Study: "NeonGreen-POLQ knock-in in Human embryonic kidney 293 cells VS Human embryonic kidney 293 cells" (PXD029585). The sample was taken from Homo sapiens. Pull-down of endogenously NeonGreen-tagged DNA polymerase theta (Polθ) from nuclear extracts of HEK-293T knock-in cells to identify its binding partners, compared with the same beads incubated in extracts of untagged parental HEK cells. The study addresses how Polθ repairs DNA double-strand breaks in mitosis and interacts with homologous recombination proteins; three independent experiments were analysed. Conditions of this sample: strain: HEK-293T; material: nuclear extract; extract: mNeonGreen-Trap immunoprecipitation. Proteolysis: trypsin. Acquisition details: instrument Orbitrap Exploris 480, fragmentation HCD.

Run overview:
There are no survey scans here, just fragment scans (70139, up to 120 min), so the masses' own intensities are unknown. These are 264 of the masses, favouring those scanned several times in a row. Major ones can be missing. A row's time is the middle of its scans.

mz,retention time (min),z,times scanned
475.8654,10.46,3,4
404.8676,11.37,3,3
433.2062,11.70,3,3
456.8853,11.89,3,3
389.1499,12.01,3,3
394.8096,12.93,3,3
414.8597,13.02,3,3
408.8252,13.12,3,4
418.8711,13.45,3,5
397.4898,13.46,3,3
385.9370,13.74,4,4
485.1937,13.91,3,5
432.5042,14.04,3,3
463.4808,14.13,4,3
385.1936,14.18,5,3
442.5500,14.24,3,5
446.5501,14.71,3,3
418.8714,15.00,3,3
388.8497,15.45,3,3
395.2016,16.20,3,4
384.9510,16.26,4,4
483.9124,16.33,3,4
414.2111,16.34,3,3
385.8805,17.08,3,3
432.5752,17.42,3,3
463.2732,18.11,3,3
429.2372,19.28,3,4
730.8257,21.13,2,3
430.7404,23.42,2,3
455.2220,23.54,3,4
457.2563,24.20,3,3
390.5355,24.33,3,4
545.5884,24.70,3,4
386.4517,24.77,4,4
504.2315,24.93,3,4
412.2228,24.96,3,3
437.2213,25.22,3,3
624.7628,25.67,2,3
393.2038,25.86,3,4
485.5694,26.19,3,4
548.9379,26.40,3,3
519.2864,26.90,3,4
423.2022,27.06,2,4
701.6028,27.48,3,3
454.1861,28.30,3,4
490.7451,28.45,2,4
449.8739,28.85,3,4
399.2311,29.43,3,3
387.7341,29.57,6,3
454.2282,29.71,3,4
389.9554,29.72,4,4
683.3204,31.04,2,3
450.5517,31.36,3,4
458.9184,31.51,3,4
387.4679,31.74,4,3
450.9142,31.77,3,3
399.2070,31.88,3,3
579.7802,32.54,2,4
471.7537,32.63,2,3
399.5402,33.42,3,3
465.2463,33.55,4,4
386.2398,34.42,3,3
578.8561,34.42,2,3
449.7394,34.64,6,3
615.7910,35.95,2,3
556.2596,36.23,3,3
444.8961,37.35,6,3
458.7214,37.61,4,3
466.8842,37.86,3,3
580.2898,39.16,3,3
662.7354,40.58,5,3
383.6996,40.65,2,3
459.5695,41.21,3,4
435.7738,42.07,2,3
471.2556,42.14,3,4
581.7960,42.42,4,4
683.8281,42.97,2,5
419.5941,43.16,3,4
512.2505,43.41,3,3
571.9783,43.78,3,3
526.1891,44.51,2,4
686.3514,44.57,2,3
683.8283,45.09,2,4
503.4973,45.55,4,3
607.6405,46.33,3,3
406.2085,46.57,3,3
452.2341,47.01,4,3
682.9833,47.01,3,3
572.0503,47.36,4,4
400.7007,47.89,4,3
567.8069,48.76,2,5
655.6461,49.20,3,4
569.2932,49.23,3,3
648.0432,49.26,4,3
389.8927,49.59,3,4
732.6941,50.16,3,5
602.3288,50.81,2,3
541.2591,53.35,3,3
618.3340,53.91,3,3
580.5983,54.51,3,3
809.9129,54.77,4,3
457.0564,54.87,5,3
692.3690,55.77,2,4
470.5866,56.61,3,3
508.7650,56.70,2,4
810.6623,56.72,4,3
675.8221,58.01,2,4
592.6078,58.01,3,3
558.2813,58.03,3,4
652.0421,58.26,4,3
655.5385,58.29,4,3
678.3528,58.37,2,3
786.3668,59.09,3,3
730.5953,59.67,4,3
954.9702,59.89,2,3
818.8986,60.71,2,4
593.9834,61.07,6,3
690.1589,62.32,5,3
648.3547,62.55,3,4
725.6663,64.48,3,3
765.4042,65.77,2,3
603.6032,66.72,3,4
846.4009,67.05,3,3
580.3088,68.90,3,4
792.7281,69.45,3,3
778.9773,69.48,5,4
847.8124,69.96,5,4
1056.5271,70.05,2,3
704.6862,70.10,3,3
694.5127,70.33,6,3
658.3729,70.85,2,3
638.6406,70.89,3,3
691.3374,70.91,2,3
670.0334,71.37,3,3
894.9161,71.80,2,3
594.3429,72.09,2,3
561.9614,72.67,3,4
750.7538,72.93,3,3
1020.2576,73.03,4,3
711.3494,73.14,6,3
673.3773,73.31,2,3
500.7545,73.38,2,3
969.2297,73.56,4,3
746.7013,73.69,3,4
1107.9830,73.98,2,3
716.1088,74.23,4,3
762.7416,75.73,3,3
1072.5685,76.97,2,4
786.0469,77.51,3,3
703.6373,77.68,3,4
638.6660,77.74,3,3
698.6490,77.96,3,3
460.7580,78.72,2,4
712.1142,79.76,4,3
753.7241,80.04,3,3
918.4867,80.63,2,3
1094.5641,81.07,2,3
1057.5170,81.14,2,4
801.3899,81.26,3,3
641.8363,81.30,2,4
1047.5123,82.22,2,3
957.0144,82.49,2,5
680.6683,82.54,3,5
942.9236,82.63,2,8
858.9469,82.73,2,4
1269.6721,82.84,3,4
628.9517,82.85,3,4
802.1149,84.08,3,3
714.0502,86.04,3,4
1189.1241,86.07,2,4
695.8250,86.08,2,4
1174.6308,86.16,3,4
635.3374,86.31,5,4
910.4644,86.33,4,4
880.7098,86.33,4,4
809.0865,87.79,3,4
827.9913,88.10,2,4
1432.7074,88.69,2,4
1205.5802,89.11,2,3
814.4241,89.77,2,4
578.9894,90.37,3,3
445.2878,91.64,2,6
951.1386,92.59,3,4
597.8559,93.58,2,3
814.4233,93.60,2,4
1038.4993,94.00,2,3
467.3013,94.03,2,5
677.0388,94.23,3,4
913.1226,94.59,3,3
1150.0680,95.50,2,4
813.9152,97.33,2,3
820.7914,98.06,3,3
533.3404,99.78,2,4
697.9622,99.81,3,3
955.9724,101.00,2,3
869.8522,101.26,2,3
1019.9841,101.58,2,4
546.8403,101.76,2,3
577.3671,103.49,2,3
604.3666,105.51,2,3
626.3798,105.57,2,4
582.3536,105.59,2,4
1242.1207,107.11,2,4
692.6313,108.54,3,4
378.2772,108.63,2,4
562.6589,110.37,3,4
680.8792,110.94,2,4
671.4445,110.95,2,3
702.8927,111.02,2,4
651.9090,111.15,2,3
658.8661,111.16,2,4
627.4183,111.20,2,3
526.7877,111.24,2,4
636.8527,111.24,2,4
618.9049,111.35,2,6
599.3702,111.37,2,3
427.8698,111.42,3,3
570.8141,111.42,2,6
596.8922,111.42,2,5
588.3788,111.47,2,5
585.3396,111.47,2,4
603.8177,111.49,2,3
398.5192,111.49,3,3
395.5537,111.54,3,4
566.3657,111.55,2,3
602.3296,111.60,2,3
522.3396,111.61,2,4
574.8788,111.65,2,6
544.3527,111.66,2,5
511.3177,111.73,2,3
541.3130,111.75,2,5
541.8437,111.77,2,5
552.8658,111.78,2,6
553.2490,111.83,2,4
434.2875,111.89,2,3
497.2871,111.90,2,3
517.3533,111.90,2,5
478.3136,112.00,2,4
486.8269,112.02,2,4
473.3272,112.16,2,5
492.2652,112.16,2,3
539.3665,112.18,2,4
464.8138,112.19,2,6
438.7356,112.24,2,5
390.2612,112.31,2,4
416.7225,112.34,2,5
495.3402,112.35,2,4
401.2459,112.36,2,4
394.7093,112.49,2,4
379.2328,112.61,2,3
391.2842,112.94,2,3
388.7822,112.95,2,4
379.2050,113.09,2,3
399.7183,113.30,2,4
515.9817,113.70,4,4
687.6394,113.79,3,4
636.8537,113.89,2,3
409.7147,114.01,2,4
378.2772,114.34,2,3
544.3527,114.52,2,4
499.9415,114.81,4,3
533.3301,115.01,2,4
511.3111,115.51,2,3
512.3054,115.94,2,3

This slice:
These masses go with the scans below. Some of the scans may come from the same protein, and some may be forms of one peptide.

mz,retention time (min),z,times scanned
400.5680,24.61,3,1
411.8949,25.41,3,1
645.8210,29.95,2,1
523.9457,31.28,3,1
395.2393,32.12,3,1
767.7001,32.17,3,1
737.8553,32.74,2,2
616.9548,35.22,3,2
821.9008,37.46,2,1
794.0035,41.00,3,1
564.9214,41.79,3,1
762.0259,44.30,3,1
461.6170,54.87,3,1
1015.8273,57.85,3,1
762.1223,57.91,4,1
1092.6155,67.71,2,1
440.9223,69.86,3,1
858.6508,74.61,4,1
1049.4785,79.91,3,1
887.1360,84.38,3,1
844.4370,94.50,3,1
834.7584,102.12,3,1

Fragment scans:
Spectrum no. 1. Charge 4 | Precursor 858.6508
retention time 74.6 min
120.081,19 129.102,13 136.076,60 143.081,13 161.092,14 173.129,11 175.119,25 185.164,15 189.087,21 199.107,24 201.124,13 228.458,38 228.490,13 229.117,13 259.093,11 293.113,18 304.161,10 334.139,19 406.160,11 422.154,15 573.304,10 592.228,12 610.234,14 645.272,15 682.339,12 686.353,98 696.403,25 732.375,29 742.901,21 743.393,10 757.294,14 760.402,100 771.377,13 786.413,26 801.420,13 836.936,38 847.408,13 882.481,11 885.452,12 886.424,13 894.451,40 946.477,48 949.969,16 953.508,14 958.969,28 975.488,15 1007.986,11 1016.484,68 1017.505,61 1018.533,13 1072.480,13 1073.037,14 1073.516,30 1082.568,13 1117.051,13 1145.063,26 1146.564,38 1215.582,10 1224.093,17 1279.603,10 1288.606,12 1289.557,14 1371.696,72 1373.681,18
Top hit: STYEEFVEGTGSLDEDTSLPEGLKDWNKER
Certainty: 0.99
Lower-ranked matches: nothing close
Ions assigned:
y1: 175.119
y2: 304.161
y5: 732.375
y6: 847.408
y7: 975.488
y9^2+: 573.304
y11: 1371.696
y11^2+: 686.353
y12^2+: 742.901
y13^2+: 786.413
y14^2+: 836.936
y15^2+: 894.451
y16^2+: 958.969
y17^2+: 1016.484
y18^2+: 1073.037
y20^2+: 1145.063
y22^2+: 1224.093
y23^2+: 1288.606
b2: 189.087
b5: 610.234
b6: 757.294
y15-H2O^2+: 885.452
y16-H2O^2+: 949.969
y22-NH3^2+: 1215.582
y23-H2O^2+: 1279.603
b3-H2O: 334.139
b5-H2O: 592.228
a2: 161.092
internal SL-CO: 173.129
internal SL: 201.124
internal VE: 229.117
internal EE: 259.093
internal YE: 293.113
internal EEF: 406.160
internal YEE: 422.154
imm(F): 120.081
imm(Y): 136.076

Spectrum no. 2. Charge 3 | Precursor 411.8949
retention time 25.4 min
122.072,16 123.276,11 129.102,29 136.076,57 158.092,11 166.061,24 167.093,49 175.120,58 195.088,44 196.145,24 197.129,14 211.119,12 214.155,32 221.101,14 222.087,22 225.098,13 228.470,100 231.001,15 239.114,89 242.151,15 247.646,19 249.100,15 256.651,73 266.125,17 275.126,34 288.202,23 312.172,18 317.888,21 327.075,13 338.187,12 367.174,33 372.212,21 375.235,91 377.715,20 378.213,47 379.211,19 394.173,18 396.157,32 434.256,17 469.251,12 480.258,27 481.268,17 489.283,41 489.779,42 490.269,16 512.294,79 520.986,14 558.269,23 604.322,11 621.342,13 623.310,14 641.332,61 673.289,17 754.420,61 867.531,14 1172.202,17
Top hit: THQLLEHSLR
Certainty: 0.99
Lower-ranked matches: nothing close
Ions assigned:
y1: 175.120
y2: 288.202
y3: 375.235
y4: 512.294
y4^2+: 256.651
y5: 641.332
y6: 754.420
y6^2+: 377.715
y7^2+: 434.256
y9^3+: 378.213
b2: 239.114
b3: 367.174
b4: 480.258
y1-NH3: 158.092
y4-H2O^2+: 247.646
y5-H2O^2+: 312.172
y8-H2O^2+: 489.283
y8-NH3^2+: 489.779
b2-H2O: 221.101
a2: 211.119
internal QL-CO: 214.155
internal HS: 225.098
internal QL: 242.151
internal HQ: 266.125
internal HQL: 379.211

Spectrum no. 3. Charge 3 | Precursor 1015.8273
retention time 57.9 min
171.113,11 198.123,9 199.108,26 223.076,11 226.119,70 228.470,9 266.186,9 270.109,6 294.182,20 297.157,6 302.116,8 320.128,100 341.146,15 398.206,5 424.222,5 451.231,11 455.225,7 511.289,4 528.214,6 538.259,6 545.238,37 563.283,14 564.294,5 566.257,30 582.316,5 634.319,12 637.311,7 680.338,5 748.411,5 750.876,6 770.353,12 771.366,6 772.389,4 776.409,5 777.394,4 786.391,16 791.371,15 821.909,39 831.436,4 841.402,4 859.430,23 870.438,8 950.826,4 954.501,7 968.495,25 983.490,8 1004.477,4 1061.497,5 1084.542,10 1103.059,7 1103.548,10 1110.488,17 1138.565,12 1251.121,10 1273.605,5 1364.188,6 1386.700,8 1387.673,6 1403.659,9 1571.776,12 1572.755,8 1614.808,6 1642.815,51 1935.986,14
Top hit: TPAQLAGHMQTHLGGAAPPVPGDAPQPQPTC
Certainty: 0.99
Lower-ranked matches: nothing close
Ions assigned:
y2: 223.076
y3: 320.128
y5: 545.238
y7: 770.353
y11: 1110.488
y14: 1403.659
b2: 199.108
b4: 398.206
b5: 511.289
b8: 776.409
b12: 1273.605
b12^2+: 637.311
b13: 1386.700
b15^2+: 750.876
b16: 1571.776
b16^2+: 786.391
b17: 1642.815
b17^2+: 821.909
b18^2+: 870.438
b20: 1935.986
b20^2+: 968.495
b23^2+: 1103.059
b24^2+: 1138.565
b26^2+: 1251.121
y3-H2O: 302.116
y5-NH3: 528.214
y22-NH3^2+: 1061.497
b16-H2O^2+: 777.394
a2: 171.113
a8: 748.411
internal PQ-CO: 198.123
internal PQ: 226.119
internal PGD: 270.109
internal PPV: 294.182
internal PAQ: 297.157
internal PGDA: 341.146
internal PQPT: 424.222
internal PQPQ: 451.231
internal PPVPGD: 563.283
internal PGDAPQ: 566.257

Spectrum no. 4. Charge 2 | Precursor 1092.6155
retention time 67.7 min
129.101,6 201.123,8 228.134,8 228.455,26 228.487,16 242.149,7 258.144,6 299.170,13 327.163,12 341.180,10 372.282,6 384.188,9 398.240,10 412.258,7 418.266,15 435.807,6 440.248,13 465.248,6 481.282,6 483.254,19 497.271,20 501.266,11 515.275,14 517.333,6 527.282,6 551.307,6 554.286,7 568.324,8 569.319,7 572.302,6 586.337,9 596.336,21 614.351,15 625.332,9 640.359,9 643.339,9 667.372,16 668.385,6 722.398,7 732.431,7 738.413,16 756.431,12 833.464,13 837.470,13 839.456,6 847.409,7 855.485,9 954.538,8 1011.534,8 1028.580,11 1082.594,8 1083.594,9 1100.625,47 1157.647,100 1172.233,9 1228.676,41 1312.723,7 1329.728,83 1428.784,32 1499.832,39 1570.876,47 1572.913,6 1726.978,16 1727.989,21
Top hit: LSGTVGVAAVTAGPGLTNTVTAVK
Certainty: 0.99
Lower-ranked matches: nothing close
Ions assigned:
y4: 418.266
y5: 517.333
y7: 732.431
y8: 833.464
y11: 1100.625
y12: 1157.647
y13: 1228.676
y14: 1329.728
y15: 1428.784
y16: 1499.832
y17: 1570.876
y19: 1726.978
b2: 201.123
b3: 258.144
b6: 515.275
b7: 614.351
b9: 756.431
b10: 855.485
y1-H2O: 129.101
y14-NH3: 1312.723
b4-H2O: 341.180
b5-H2O: 440.248
b6-H2O: 497.271
b7-H2O: 596.336
b8-H2O: 667.372
b9-H2O: 738.413
b10-H2O: 837.470
prec-H2O^2+: 1083.594
internal GVA: 228.134
internal VAA: 242.149
internal GVAA: 299.170
internal TAGP: 327.163
internal PGLTN: 483.254
y19 13C: 1727.989

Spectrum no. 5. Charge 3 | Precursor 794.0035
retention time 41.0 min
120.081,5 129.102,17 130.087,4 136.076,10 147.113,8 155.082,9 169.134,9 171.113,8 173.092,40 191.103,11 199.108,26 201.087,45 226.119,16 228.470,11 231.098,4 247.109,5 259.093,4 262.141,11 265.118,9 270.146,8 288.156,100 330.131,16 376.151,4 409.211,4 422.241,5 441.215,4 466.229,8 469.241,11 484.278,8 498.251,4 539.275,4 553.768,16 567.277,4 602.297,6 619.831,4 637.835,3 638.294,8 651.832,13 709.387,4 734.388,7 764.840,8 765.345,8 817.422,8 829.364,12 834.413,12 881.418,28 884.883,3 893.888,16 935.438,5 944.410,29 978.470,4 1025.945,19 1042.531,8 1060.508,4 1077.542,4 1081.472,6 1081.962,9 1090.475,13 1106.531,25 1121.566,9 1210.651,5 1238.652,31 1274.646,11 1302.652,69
Top hit: AEEYTEETEEREESTTGFDK
Certainty: 0.99
Lower-ranked matches: nothing close
Ions assigned:
y1: 147.113
y2: 262.141
y3: 409.211
y4: 466.229
y5: 567.277
y13^2+: 764.840
y14^2+: 829.364
y15^2+: 893.888
y16^2+: 944.410
y17^2+: 1025.945
y18^2+: 1090.475
b2: 201.087
b3: 330.131
y1-H2O: 129.102
y1-NH3: 130.087
y15-H2O^2+: 884.883
y18-H2O^2+: 1081.472
y18-NH3^2+: 1081.962
a2: 173.092
imm(F): 120.081
imm(Y): 136.076
y13^2+ 13C: 765.345

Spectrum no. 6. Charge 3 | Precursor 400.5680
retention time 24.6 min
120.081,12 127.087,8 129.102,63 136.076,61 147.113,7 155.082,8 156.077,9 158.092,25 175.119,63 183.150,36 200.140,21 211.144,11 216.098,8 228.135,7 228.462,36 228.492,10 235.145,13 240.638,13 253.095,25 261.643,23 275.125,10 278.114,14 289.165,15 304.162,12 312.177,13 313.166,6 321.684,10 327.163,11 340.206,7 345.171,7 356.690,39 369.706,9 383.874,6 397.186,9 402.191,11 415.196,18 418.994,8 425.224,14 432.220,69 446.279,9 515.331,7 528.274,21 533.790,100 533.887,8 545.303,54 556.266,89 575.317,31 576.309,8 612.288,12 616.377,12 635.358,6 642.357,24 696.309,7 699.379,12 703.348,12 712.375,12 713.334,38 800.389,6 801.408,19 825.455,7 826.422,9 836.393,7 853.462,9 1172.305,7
Top hit: KVFLHEATVR
Certainty: 0.99
Lower-ranked matches: nothing close
Ions assigned:
y1: 175.119
y4: 446.279
y5: 575.317
y6: 712.375
y6^2+: 356.690
b7: 825.455
y1-NH3: 158.092
b2-NH3: 211.144
imm(F): 120.081

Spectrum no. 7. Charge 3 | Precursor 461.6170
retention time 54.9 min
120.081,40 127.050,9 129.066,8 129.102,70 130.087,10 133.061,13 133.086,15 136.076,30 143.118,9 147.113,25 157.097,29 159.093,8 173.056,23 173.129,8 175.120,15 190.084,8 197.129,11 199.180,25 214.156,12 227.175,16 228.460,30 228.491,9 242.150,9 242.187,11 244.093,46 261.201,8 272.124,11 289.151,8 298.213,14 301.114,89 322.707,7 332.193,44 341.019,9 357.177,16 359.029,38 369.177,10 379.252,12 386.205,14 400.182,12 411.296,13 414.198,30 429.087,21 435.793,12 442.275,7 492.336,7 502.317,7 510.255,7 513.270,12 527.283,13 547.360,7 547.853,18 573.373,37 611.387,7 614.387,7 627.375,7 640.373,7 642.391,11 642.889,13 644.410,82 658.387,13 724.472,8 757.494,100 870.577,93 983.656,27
Top hit: VGDQILLAIKGQK
Certainty: 0.99
Lower-ranked matches: nothing close
Ions assigned:
y1: 147.113
y3: 332.193
y5: 573.373
y6: 644.410
y6^2+: 322.707
y7: 757.494
y7^2+: 379.252
y8: 870.577
y8^2+: 435.793
y9: 983.656
y9^2+: 492.336
y12^2+: 642.391
b2: 157.097
b3: 272.124
b4: 400.182
b5: 513.270
y1-NH3: 130.087
y4-H2O: 442.275
y10-NH3^2+: 547.853
a2: 129.102
internal GD: 173.056
internal IL-CO: 199.180
internal QI-CO: 214.156
internal IL: 227.175
internal QI: 242.150
internal IK: 242.187
internal DQ: 244.093
internal LLA: 298.213
internal GDQ: 301.114
internal DQI: 357.177
internal ILLA: 411.296
internal GDQI: 414.198
y12^2+ 13C: 642.889

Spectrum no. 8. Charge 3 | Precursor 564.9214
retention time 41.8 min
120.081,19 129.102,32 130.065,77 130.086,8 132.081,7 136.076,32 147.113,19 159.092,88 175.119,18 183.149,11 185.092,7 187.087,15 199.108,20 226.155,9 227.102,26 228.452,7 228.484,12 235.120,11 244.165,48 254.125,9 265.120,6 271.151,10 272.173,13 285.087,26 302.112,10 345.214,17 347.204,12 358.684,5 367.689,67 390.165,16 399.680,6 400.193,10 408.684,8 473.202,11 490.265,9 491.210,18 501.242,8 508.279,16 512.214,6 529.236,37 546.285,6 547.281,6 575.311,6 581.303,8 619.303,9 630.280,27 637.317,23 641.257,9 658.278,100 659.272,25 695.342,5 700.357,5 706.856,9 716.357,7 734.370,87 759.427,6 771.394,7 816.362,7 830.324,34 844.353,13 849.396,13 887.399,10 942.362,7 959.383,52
Top hit: NREEEWDPEYTPK
Certainty: 0.99
Lower-ranked matches: nothing close
Ions assigned:
y1: 147.113
y2: 244.165
y3: 345.214
y4: 508.279
y5: 637.317
y6: 734.370
y6^2+: 367.689
y7: 849.396
b2: 271.151
b3: 400.193
b4: 529.236
b4^2+: 265.120
b5: 658.278
b6: 844.353
b7: 959.383
y1-H2O: 129.102
y1-NH3: 130.086
y2-H2O: 226.155
y4-H2O: 490.265
y5-H2O: 619.303
y6-H2O: 716.357
y6-H2O^2+: 358.684
b2-NH3: 254.125
b5-NH3: 641.257
b7-NH3: 942.362
a4: 501.242
a5: 630.280
a6: 816.362
internal TP: 199.108
internal PE: 227.102
internal WD: 302.112
internal PEY: 390.165
internal PEYT: 491.210
imm(Y): 136.076
imm(W): 159.092

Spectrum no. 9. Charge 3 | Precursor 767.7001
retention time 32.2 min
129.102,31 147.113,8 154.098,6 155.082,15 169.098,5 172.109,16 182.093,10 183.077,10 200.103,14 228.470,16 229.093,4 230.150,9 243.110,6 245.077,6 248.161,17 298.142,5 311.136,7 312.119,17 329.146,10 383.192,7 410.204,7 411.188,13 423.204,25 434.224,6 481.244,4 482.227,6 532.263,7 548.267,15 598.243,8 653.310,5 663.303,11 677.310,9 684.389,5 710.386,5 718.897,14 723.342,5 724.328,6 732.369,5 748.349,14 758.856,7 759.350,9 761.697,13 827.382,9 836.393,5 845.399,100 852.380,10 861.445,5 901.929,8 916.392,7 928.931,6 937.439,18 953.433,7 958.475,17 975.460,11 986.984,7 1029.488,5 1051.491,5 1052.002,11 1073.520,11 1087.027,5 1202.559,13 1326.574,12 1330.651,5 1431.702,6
Top hit: QAEVANQETKEDLPAENGETK
Certainty: 0.99
Lower-ranked matches: nothing close
Ions assigned:
y1: 147.113
y2: 248.161
y4: 434.224
y5: 548.267
y6: 677.310
y7: 748.349
y8: 845.399
y8^2+: 423.204
y9: 958.475
y10: 1073.520
y11: 1202.559
y12: 1330.651
y13: 1431.702
y16^2+: 901.929
y17^2+: 937.439
y18^2+: 986.984
y19^2+: 1051.491
y20^2+: 1087.027
b2: 200.103
b3: 329.146
y1-H2O: 129.102
y2-H2O: 230.150
y8-H2O: 827.382
y15-NH3^2+: 836.393
y17-NH3^2+: 928.931
b2-H2O: 182.093
b2-NH3: 183.077
b3-H2O: 311.136
b3-NH3: 312.119
b4-H2O: 410.204
b4-NH3: 411.188
b5-H2O: 481.244
b5-NH3: 482.227
b7-H2O: 723.342
b7-NH3: 724.328
b8-H2O: 852.380
b9-H2O: 953.433
b12-NH3: 1326.574
b12-H2O^2+: 663.303
a2: 172.109
prec-H2O^3+: 761.697
internal PA: 169.098
internal NQ: 243.110
internal ED: 245.077
internal PAE: 298.142
internal PAENGE: 598.243

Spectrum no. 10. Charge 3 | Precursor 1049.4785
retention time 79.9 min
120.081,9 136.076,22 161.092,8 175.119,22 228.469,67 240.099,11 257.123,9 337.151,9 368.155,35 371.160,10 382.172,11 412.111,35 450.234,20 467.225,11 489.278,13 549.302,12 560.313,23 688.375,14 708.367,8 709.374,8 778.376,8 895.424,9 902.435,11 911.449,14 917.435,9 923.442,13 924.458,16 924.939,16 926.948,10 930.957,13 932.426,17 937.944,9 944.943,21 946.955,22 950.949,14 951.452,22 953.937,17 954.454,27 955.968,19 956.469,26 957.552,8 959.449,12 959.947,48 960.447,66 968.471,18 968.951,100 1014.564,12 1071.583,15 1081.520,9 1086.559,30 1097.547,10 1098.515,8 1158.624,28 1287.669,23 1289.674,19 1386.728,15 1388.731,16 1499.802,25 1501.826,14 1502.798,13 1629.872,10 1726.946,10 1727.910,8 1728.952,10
Top hit: STYEEFVEGTGSLDEDTSLPEGLKDWNK
Certainty: 0.60
Lower-ranked matches: nothing close
Ions assigned:
y9: 1086.559
y20^2+: 1081.520
a2: 161.092
imm(F): 120.081
imm(Y): 136.076

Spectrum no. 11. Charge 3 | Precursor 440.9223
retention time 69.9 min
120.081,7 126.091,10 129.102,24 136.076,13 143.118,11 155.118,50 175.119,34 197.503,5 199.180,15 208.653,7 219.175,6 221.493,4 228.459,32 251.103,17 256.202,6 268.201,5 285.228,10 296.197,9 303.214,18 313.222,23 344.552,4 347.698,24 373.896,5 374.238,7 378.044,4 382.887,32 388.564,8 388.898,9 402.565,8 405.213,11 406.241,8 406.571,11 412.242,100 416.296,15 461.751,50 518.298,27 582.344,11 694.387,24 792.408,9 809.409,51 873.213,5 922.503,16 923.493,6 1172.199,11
Top hit: no peptide assigned

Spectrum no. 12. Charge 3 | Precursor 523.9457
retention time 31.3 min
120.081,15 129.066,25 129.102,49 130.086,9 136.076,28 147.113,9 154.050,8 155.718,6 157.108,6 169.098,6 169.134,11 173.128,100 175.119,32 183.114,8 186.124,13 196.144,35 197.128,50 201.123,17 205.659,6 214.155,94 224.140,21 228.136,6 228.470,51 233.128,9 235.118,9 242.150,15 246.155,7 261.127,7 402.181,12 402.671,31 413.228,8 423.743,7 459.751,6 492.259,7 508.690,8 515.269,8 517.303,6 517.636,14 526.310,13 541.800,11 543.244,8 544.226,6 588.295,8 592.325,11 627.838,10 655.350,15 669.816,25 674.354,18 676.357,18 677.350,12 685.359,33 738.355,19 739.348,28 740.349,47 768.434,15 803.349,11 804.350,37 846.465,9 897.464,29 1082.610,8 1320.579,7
Top hit: TVDATGKEIELTHR
Certainty: 0.99
Lower-ranked matches: nothing close
Ions assigned:
y1: 175.119
y3: 413.228
y4: 526.310
y5: 655.350
y6: 768.434
y7: 897.464
y9: 1082.610
y9^2+: 541.800
y10^2+: 592.325
y11^2+: 627.838
y12^2+: 685.359
b2: 201.123
y1-H2O: 157.108
y12-H2O^2+: 676.357
b2-H2O: 183.114
a2: 173.128

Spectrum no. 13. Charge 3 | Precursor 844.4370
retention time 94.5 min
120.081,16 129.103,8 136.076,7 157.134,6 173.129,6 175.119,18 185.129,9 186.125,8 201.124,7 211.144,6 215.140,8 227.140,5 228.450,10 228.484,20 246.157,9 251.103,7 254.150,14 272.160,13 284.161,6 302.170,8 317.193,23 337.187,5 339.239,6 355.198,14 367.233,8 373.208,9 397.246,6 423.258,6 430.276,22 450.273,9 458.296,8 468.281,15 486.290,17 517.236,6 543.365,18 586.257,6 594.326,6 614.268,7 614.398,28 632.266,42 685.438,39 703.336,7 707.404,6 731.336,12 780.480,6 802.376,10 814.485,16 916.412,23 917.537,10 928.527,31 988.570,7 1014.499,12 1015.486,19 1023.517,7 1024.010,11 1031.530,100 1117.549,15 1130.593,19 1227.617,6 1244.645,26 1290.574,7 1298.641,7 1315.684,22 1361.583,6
Top hit: LASLTPGFSGADVANVCNEAALIAAR
Certainty: 0.99
Lower-ranked matches: nothing close
Ions assigned:
y1: 175.119
y2: 246.157
y3: 317.193
y4: 430.276
y5: 543.365
y6: 614.398
y7: 685.438
y8: 814.485
y9: 928.527
y10: 1031.530
y11: 1130.593
y12: 1244.645
y13: 1315.684
y21^2+: 1023.517
b2: 185.129
b3: 272.160
b5: 486.290
b12: 1117.549
y10-NH3: 1014.499
y12-NH3: 1227.617
y13-NH3: 1298.641
b3-H2O: 254.150
b4-H2O: 367.233
b5-H2O: 468.281
a2: 157.134
a5: 458.296
internal SL-CO: 173.129
internal SL: 201.124
internal LT: 215.140
internal SLT-H2O: 284.161
internal SLT: 302.170
internal ASLT: 373.208
imm(F): 120.081
y21^2+ 13C: 1024.010

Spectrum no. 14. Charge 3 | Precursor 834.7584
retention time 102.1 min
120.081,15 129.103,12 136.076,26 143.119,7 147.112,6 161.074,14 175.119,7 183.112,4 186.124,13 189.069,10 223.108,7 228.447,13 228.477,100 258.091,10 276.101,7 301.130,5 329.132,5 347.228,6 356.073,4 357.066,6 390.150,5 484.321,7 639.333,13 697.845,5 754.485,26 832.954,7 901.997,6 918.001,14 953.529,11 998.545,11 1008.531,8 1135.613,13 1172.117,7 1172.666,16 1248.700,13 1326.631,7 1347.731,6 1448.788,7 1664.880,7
Top hit: GMSASYAGISETVIHFVIYESIK
Certainty: 0.99
Lower-ranked matches: nothing close
Ions assigned:
y1: 147.112
y3: 347.228
y5: 639.333
y8: 998.545
y9: 1135.613
y10: 1248.700
y14: 1664.880
y14^2+: 832.954
y16^2+: 918.001
y17^2+: 953.529
b2: 189.069
b3: 276.101
y1-H2O: 129.103
b3-H2O: 258.091
b4-H2O: 329.132
a2: 161.074
imm(F): 120.081
imm(Y): 136.076

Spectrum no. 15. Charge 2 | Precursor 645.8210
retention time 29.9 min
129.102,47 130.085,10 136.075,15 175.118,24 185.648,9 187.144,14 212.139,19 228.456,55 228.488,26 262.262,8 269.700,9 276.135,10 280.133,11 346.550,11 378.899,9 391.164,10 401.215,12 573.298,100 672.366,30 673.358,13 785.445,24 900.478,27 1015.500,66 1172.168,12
Top hit: M[Oxidation]KDDLVPETAR
Certainty: 0.99
Lower-ranked matches: nothing close
Ions assigned:
y1: 175.118
y5: 573.298
y6: 672.366
y7: 785.445
y8: 900.478
y9: 1015.500
b2: 276.135
b3: 391.164
b2-CH4SO: 212.139

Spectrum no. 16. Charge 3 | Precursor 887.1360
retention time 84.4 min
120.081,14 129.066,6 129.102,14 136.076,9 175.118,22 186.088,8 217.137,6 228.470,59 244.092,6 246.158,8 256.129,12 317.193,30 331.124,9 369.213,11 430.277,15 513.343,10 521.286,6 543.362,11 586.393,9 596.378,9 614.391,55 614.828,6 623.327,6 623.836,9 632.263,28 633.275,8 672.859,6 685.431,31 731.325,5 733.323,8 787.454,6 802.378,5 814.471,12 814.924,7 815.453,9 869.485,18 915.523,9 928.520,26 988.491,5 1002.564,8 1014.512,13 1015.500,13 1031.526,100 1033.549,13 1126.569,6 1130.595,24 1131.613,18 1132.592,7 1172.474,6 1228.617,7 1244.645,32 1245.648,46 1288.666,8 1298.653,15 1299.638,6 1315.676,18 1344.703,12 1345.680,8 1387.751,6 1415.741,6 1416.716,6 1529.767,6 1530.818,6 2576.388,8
Relative to scan 13, this peptide measures about 128.10 Da heavier. Shared peaks include that scan's y5, y7, y8, y9, y10, y11, y12 and y13. Shifted by that mass: scan 13's b5 to 614.391 (b6 here), b12 to 1245.648 (b13 here).
Top hit: KLASLTPGFSGADVANVCNEAALIAAR
Certainty: 0.99
Lower-ranked matches: nothing close
Ions assigned:
y1: 175.118
y2: 246.158
y3: 317.193
y4: 430.277
y5: 543.362
y7: 685.431
y8: 814.471
y9: 928.520
y10: 1031.526
y11: 1130.595
y12: 1244.645
y13: 1315.676
b5: 513.343
b6: 614.391
b9: 915.523
b10: 1002.564
b13: 1245.648
b13^2+: 623.327
b14: 1344.703
b14^2+: 672.859
b15: 1415.741
b16: 1529.767
b17^2+: 814.924
y10-NH3: 1014.512
y13-NH3: 1298.653
b6-H2O: 596.378
b11-H2O^2+: 521.286
b13-NH3: 1228.617
a6: 586.393
a15: 1387.751
internal GA: 129.066
internal AN: 186.088
internal NE: 244.092
internal TPG: 256.129
internal SGAD: 331.124
internal LTPG: 369.213
imm(F): 120.081

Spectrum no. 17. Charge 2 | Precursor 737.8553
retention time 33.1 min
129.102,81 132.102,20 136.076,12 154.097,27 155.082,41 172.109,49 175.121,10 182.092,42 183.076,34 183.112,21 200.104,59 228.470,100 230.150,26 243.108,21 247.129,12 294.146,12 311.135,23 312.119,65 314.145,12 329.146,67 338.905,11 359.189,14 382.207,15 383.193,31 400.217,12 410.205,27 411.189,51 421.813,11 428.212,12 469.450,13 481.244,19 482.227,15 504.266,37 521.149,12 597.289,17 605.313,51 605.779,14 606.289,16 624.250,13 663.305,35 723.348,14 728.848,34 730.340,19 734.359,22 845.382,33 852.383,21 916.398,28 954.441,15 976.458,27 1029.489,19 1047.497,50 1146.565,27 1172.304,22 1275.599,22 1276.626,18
Against scan 9, the neutral mass is about 826.38 Da lighter. Recurring here: that scan's b2 and b3. Shifted by that mass: scan 9's y12 to 504.266 (y4 here), y13 to 605.313 (y5 here).
Top hit: QAEVANQETKEDL
Certainty: 0.99
Lower-ranked matches: nothing close
Ions assigned:
y1: 132.102
y2: 247.129
y4: 504.266
y5: 605.313
y6: 734.359
y8: 976.458
y9: 1047.497
y10: 1146.565
y11: 1275.599
b2: 200.104
b3: 329.146
b4: 428.212
y7-NH3: 845.382
y9-H2O: 1029.489
b2-H2O: 182.092
b2-NH3: 183.076
b3-H2O: 311.135
b3-NH3: 312.119
b4-H2O: 410.205
b4-NH3: 411.189
b5-H2O: 481.244
b5-NH3: 482.227
b7-H2O: 723.348
b8-H2O: 852.383
b11-NH3^2+: 606.289
b12-H2O^2+: 663.305
a2: 172.109
a4: 400.217
prec-H2O^2+: 728.848
internal TK: 230.150
internal NQ: 243.108
internal ANQ: 314.145

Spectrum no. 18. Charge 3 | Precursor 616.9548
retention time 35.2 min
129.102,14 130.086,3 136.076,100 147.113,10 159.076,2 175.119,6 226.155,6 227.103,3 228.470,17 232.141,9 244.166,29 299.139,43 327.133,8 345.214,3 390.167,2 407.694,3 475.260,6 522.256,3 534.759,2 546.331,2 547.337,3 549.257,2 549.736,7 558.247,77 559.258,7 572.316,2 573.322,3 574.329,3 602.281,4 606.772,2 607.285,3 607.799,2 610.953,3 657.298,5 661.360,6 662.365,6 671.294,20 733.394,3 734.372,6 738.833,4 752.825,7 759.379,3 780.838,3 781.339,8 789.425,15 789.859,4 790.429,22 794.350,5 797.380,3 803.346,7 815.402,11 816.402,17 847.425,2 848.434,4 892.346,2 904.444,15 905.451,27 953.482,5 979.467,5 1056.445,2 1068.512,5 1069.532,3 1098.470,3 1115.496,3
Against scan 8, the neutral mass is about 156.10 Da heavier. Shared peaks include scan 8's y1, y2, y3 and y6. Moved by the same mass: that scan's b7 to 1115.496 (b8 here).
Top hit: RNREEEWDPEYTPK
Certainty: 0.99
Lower-ranked matches: nothing close
Ions assigned:
y1: 147.113
y2: 244.166
y3: 345.214
y6: 734.372
y12^2+: 789.859
b6^2+: 407.694
b8: 1115.496
b8^2+: 558.247
b9^2+: 606.772
b10^2+: 671.294
b11^2+: 752.825
b12^2+: 803.346
y1-H2O: 129.102
y1-NH3: 130.086
y2-H2O: 226.155
y12-NH3^2+: 781.339
b8-NH3: 1098.470
b8-NH3^2+: 549.736
b12-H2O^2+: 794.350
prec-H2O^3+: 610.953
internal PE: 227.103
internal PEY: 390.167
imm(Y): 136.076

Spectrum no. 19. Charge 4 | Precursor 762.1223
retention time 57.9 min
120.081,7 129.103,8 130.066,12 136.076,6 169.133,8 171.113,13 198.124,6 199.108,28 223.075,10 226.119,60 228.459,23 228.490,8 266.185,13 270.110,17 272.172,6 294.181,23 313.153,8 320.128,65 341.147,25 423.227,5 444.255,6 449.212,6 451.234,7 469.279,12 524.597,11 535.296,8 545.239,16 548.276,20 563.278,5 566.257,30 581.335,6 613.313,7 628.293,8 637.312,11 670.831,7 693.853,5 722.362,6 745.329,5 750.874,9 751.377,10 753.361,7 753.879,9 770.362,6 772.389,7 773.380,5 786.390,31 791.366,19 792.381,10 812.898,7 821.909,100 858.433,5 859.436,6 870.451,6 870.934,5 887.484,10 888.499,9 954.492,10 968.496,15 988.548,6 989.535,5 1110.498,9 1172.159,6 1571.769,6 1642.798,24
The same neutral mass as scan 3, in a different charge state and at about the same time. Shared peaks include scan 3's b16^2+, b17, b17^2+, b20^2+, y2, y3, y5 and y11.
Top hit: TPAQLAGHMQTHLGGAAPPVPGDAPQPQPTC
Certainty: 0.90
Lower-ranked matches: nothing close
Ions assigned:
y2: 223.075
y3: 320.128
y5: 545.239
y11: 1110.498
b2: 199.108
b12^2+: 637.312
b13^2+: 693.853
b14^2+: 722.362
b15^2+: 750.874
b16: 1571.769
b16^2+: 786.390
b16^3+: 524.597
b17: 1642.798
b17^2+: 821.909
b17^3+: 548.276
b20^2+: 968.496
b17-H2O^2+: 812.898
a2: 171.113
internal PQ-CO: 198.124
internal PQ: 226.119
internal PGD: 270.110
internal PPV: 294.181
internal PGDA: 341.147
internal PQPQ: 451.234
internal PGDAPQ: 566.257
b15^2+ 13C: 751.377

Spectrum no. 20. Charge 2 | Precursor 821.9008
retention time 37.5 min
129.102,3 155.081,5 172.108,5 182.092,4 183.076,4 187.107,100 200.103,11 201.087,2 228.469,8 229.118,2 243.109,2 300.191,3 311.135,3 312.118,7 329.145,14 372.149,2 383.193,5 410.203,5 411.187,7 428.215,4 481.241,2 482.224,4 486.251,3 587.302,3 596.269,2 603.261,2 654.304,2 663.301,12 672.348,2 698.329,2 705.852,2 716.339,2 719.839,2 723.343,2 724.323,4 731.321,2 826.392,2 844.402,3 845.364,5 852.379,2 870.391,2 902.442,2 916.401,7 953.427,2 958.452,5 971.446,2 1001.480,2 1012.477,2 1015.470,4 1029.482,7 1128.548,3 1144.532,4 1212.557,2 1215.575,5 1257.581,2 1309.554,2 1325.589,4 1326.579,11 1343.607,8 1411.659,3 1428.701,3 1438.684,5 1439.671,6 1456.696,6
Compared with scan 17, the neutral mass is about 168.09 Da heavier. The peaks in common include scan 17's b2, b3 and b4. Shifted by that mass: that scan's y1 to 300.191 (y3 here), y4 to 672.348 (y6 here), y6 to 902.442 (y8 here), y8 to 1144.532 (y10 here), y9 to 1215.575 (y11 here).
Top hit: QAEVANQETKEDLPA
Certainty: 0.99
Lower-ranked matches: nothing close
Ions assigned:
y2: 187.107
y3: 300.191
y6: 672.348
y8: 902.442
y10: 1144.532
y11: 1215.575
b2: 200.103
b3: 329.145
b4: 428.215
b8: 870.391
b9: 971.446
b12: 1343.607
b13: 1456.696
y9-H2O: 1012.477
b2-H2O: 182.092
b2-NH3: 183.076
b3-H2O: 311.135
b3-NH3: 312.118
b4-H2O: 410.203
b4-NH3: 411.187
b5-H2O: 481.241
b5-NH3: 482.224
b6-NH3: 596.269
b7-H2O: 723.343
b7-NH3: 724.323
b8-H2O: 852.379
b9-H2O: 953.427
b12-H2O: 1325.589
b12-NH3: 1326.579
b12-H2O^2+: 663.301
b13-H2O: 1438.684
b13-NH3: 1439.671
b13-H2O^2+: 719.839
a2: 172.108
a13: 1428.701
internal AE: 201.087
internal EV: 229.118
internal NQ: 243.109
internal NQE: 372.149
internal KEDL: 486.251

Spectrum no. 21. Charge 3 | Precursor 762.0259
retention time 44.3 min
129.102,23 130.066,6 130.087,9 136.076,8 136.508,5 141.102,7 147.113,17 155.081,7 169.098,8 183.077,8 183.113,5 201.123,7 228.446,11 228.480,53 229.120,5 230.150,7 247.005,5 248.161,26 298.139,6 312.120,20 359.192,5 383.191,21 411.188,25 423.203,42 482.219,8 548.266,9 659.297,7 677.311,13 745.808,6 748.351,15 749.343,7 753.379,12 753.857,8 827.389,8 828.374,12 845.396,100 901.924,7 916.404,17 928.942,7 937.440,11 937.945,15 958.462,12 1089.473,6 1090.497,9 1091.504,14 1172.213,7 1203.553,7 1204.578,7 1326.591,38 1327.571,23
Against scan 9, the neutral mass is about 17.02 Da lighter. Recurring here: scan 9's y2, y5, y6, y7, y8, y8^2+, y16^2+ and y17^2+. Shifted by that mass: that scan's b2 to 183.077, b3 to 312.120.
Top hit: [Gln->pyro-Glu]-QAEVANQETKEDLPAENGETK
Certainty: 0.99
Lower-ranked matches: nothing close
Ions assigned:
y1: 147.113
y2: 248.161
y5: 548.266
y6: 677.311
y7: 748.351
y8: 845.396
y8^2+: 423.203
y16^2+: 901.924
y17^2+: 937.440
b2: 183.077
b3: 312.120
b4: 411.188
b5: 482.219
b12: 1326.591
y1-H2O: 129.102
y1-NH3: 130.087
y2-H2O: 230.150
y3-H2O: 359.192
y6-H2O: 659.297
y8-H2O: 827.389
y8-NH3: 828.374
a2: 155.081
a4: 383.191
internal PA-CO: 141.102
internal PA: 169.098
internal EV-CO: 201.123
internal EV: 229.120
internal PAE: 298.139
y17^2+ 13C: 937.945

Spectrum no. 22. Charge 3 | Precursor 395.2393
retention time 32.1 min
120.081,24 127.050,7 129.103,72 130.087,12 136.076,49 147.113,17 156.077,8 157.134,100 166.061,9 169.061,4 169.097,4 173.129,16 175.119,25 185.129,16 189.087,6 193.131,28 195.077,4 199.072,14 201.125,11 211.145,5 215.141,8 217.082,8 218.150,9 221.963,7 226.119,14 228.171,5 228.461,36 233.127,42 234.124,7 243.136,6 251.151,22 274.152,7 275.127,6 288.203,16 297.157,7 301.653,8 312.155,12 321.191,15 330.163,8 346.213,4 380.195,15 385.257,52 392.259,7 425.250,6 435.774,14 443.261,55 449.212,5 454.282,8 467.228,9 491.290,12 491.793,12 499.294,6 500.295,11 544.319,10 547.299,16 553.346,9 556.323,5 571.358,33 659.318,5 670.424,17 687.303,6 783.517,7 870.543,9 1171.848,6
Top hit: AIESLVKPQAK
Certainty: 0.99
Lower-ranked matches: nothing close
Ions assigned:
y1: 147.113
y2: 218.150
y3: 346.213
y4: 443.261
y5: 571.358
y6: 670.424
y7: 783.517
y7^2+: 392.259
y8: 870.543
y8^2+: 435.774
y9^2+: 500.295
b2: 185.129
y1-H2O: 129.103
y1-NH3: 130.087
y2-NH3: 201.125
y4-H2O: 425.250
y9-H2O^2+: 491.290
a2: 157.134
internal PQA: 297.157
y9-H2O^2+ 13C: 491.793
Apparently also in the isolation window: LHESYGNPLR (3+, m/z 395.87): y1 175.119, b2 251.151, y2 288.203, b3 380.195, y3 385.257, b4 467.228, y5 556.323

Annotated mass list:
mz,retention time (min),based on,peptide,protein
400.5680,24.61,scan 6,KVFLHEATVR,SREBF2
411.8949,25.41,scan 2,THQLLEHSLR,SREBF2
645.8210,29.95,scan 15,M[Oxidation]KDDLVPETAR,ZNF512B
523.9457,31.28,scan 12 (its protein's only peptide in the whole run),TVDATGKEIELTHR,PRPF3 (rests on one peptide)
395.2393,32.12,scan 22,AIESLVKPQAK,SREBF2
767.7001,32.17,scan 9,QAEVANQETKEDLPAENGETK,HMGN1
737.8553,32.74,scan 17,QAEVANQETKEDL,HMGN1
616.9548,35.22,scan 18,RNREEEWDPEYTPK,THRAP3
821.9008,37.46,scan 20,QAEVANQETKEDLPA,HMGN1
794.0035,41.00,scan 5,AEEYTEETEEREESTTGFDK,THRAP3
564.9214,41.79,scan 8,NREEEWDPEYTPK,THRAP3
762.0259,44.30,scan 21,[Gln->pyro-Glu]-QAEVANQETKEDLPAENGETK,HMGN1
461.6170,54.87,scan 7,VGDQILLAIKGQK,MRPL14
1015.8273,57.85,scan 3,TPAQLAGHMQTHLGGAAPPVPGDAPQPQPTC,MAZ
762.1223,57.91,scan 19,TPAQLAGHMQTHLGGAAPPVPGDAPQPQPTC,MAZ
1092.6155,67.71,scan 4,LSGTVGVAAVTAGPGLTNTVTAVK,ILVBL
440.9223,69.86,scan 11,not assigned,-
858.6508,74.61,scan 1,STYEEFVEGTGSLDEDTSLPEGLKDWNKER,AFG3L2
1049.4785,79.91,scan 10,STYEEFVEGTGSLDEDTSLPEGLKDWNK (uncertain),"AFG3L2, if the peptide is right"
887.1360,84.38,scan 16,KLASLTPGFSGADVANVCNEAALIAAR,AFG3L2
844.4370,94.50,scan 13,LASLTPGFSGADVANVCNEAALIAAR,AFG3L2
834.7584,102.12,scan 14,GMSASYAGISETVIHFVIYESIK,SLC25A36

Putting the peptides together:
- Scans 1, 13 and 16: 3 peptides of Mitochondrial inner membrane m-AAA protease component AFG3L2 (AFG3L2, Q9Y4W6). These scans cover residues 508-534 and 754-783 of its 797 residues. Scan 10 may belong here too.
- Scans 2, 6 and 22: 3 peptides of Sterol regulatory element-binding protein 2 (SREBF2, Q12772). These scans cover residues 811-821, 1031-1040 and 1050-1059 of its 1141 residues.
- Scans 5, 8 and 18: 3 peptides of Thyroid hormone receptor-associated protein 3 (THRAP3, Q9Y2W1). These scans cover residues 792-811 and 863-876 of its 955 residues.
- Scans 9, 17, 20 and 21: 3 peptides of Non-histone chromosomal protein HMG-14 (HMGN1, P05114). These scans cover residues 62-82 of its 100 residues.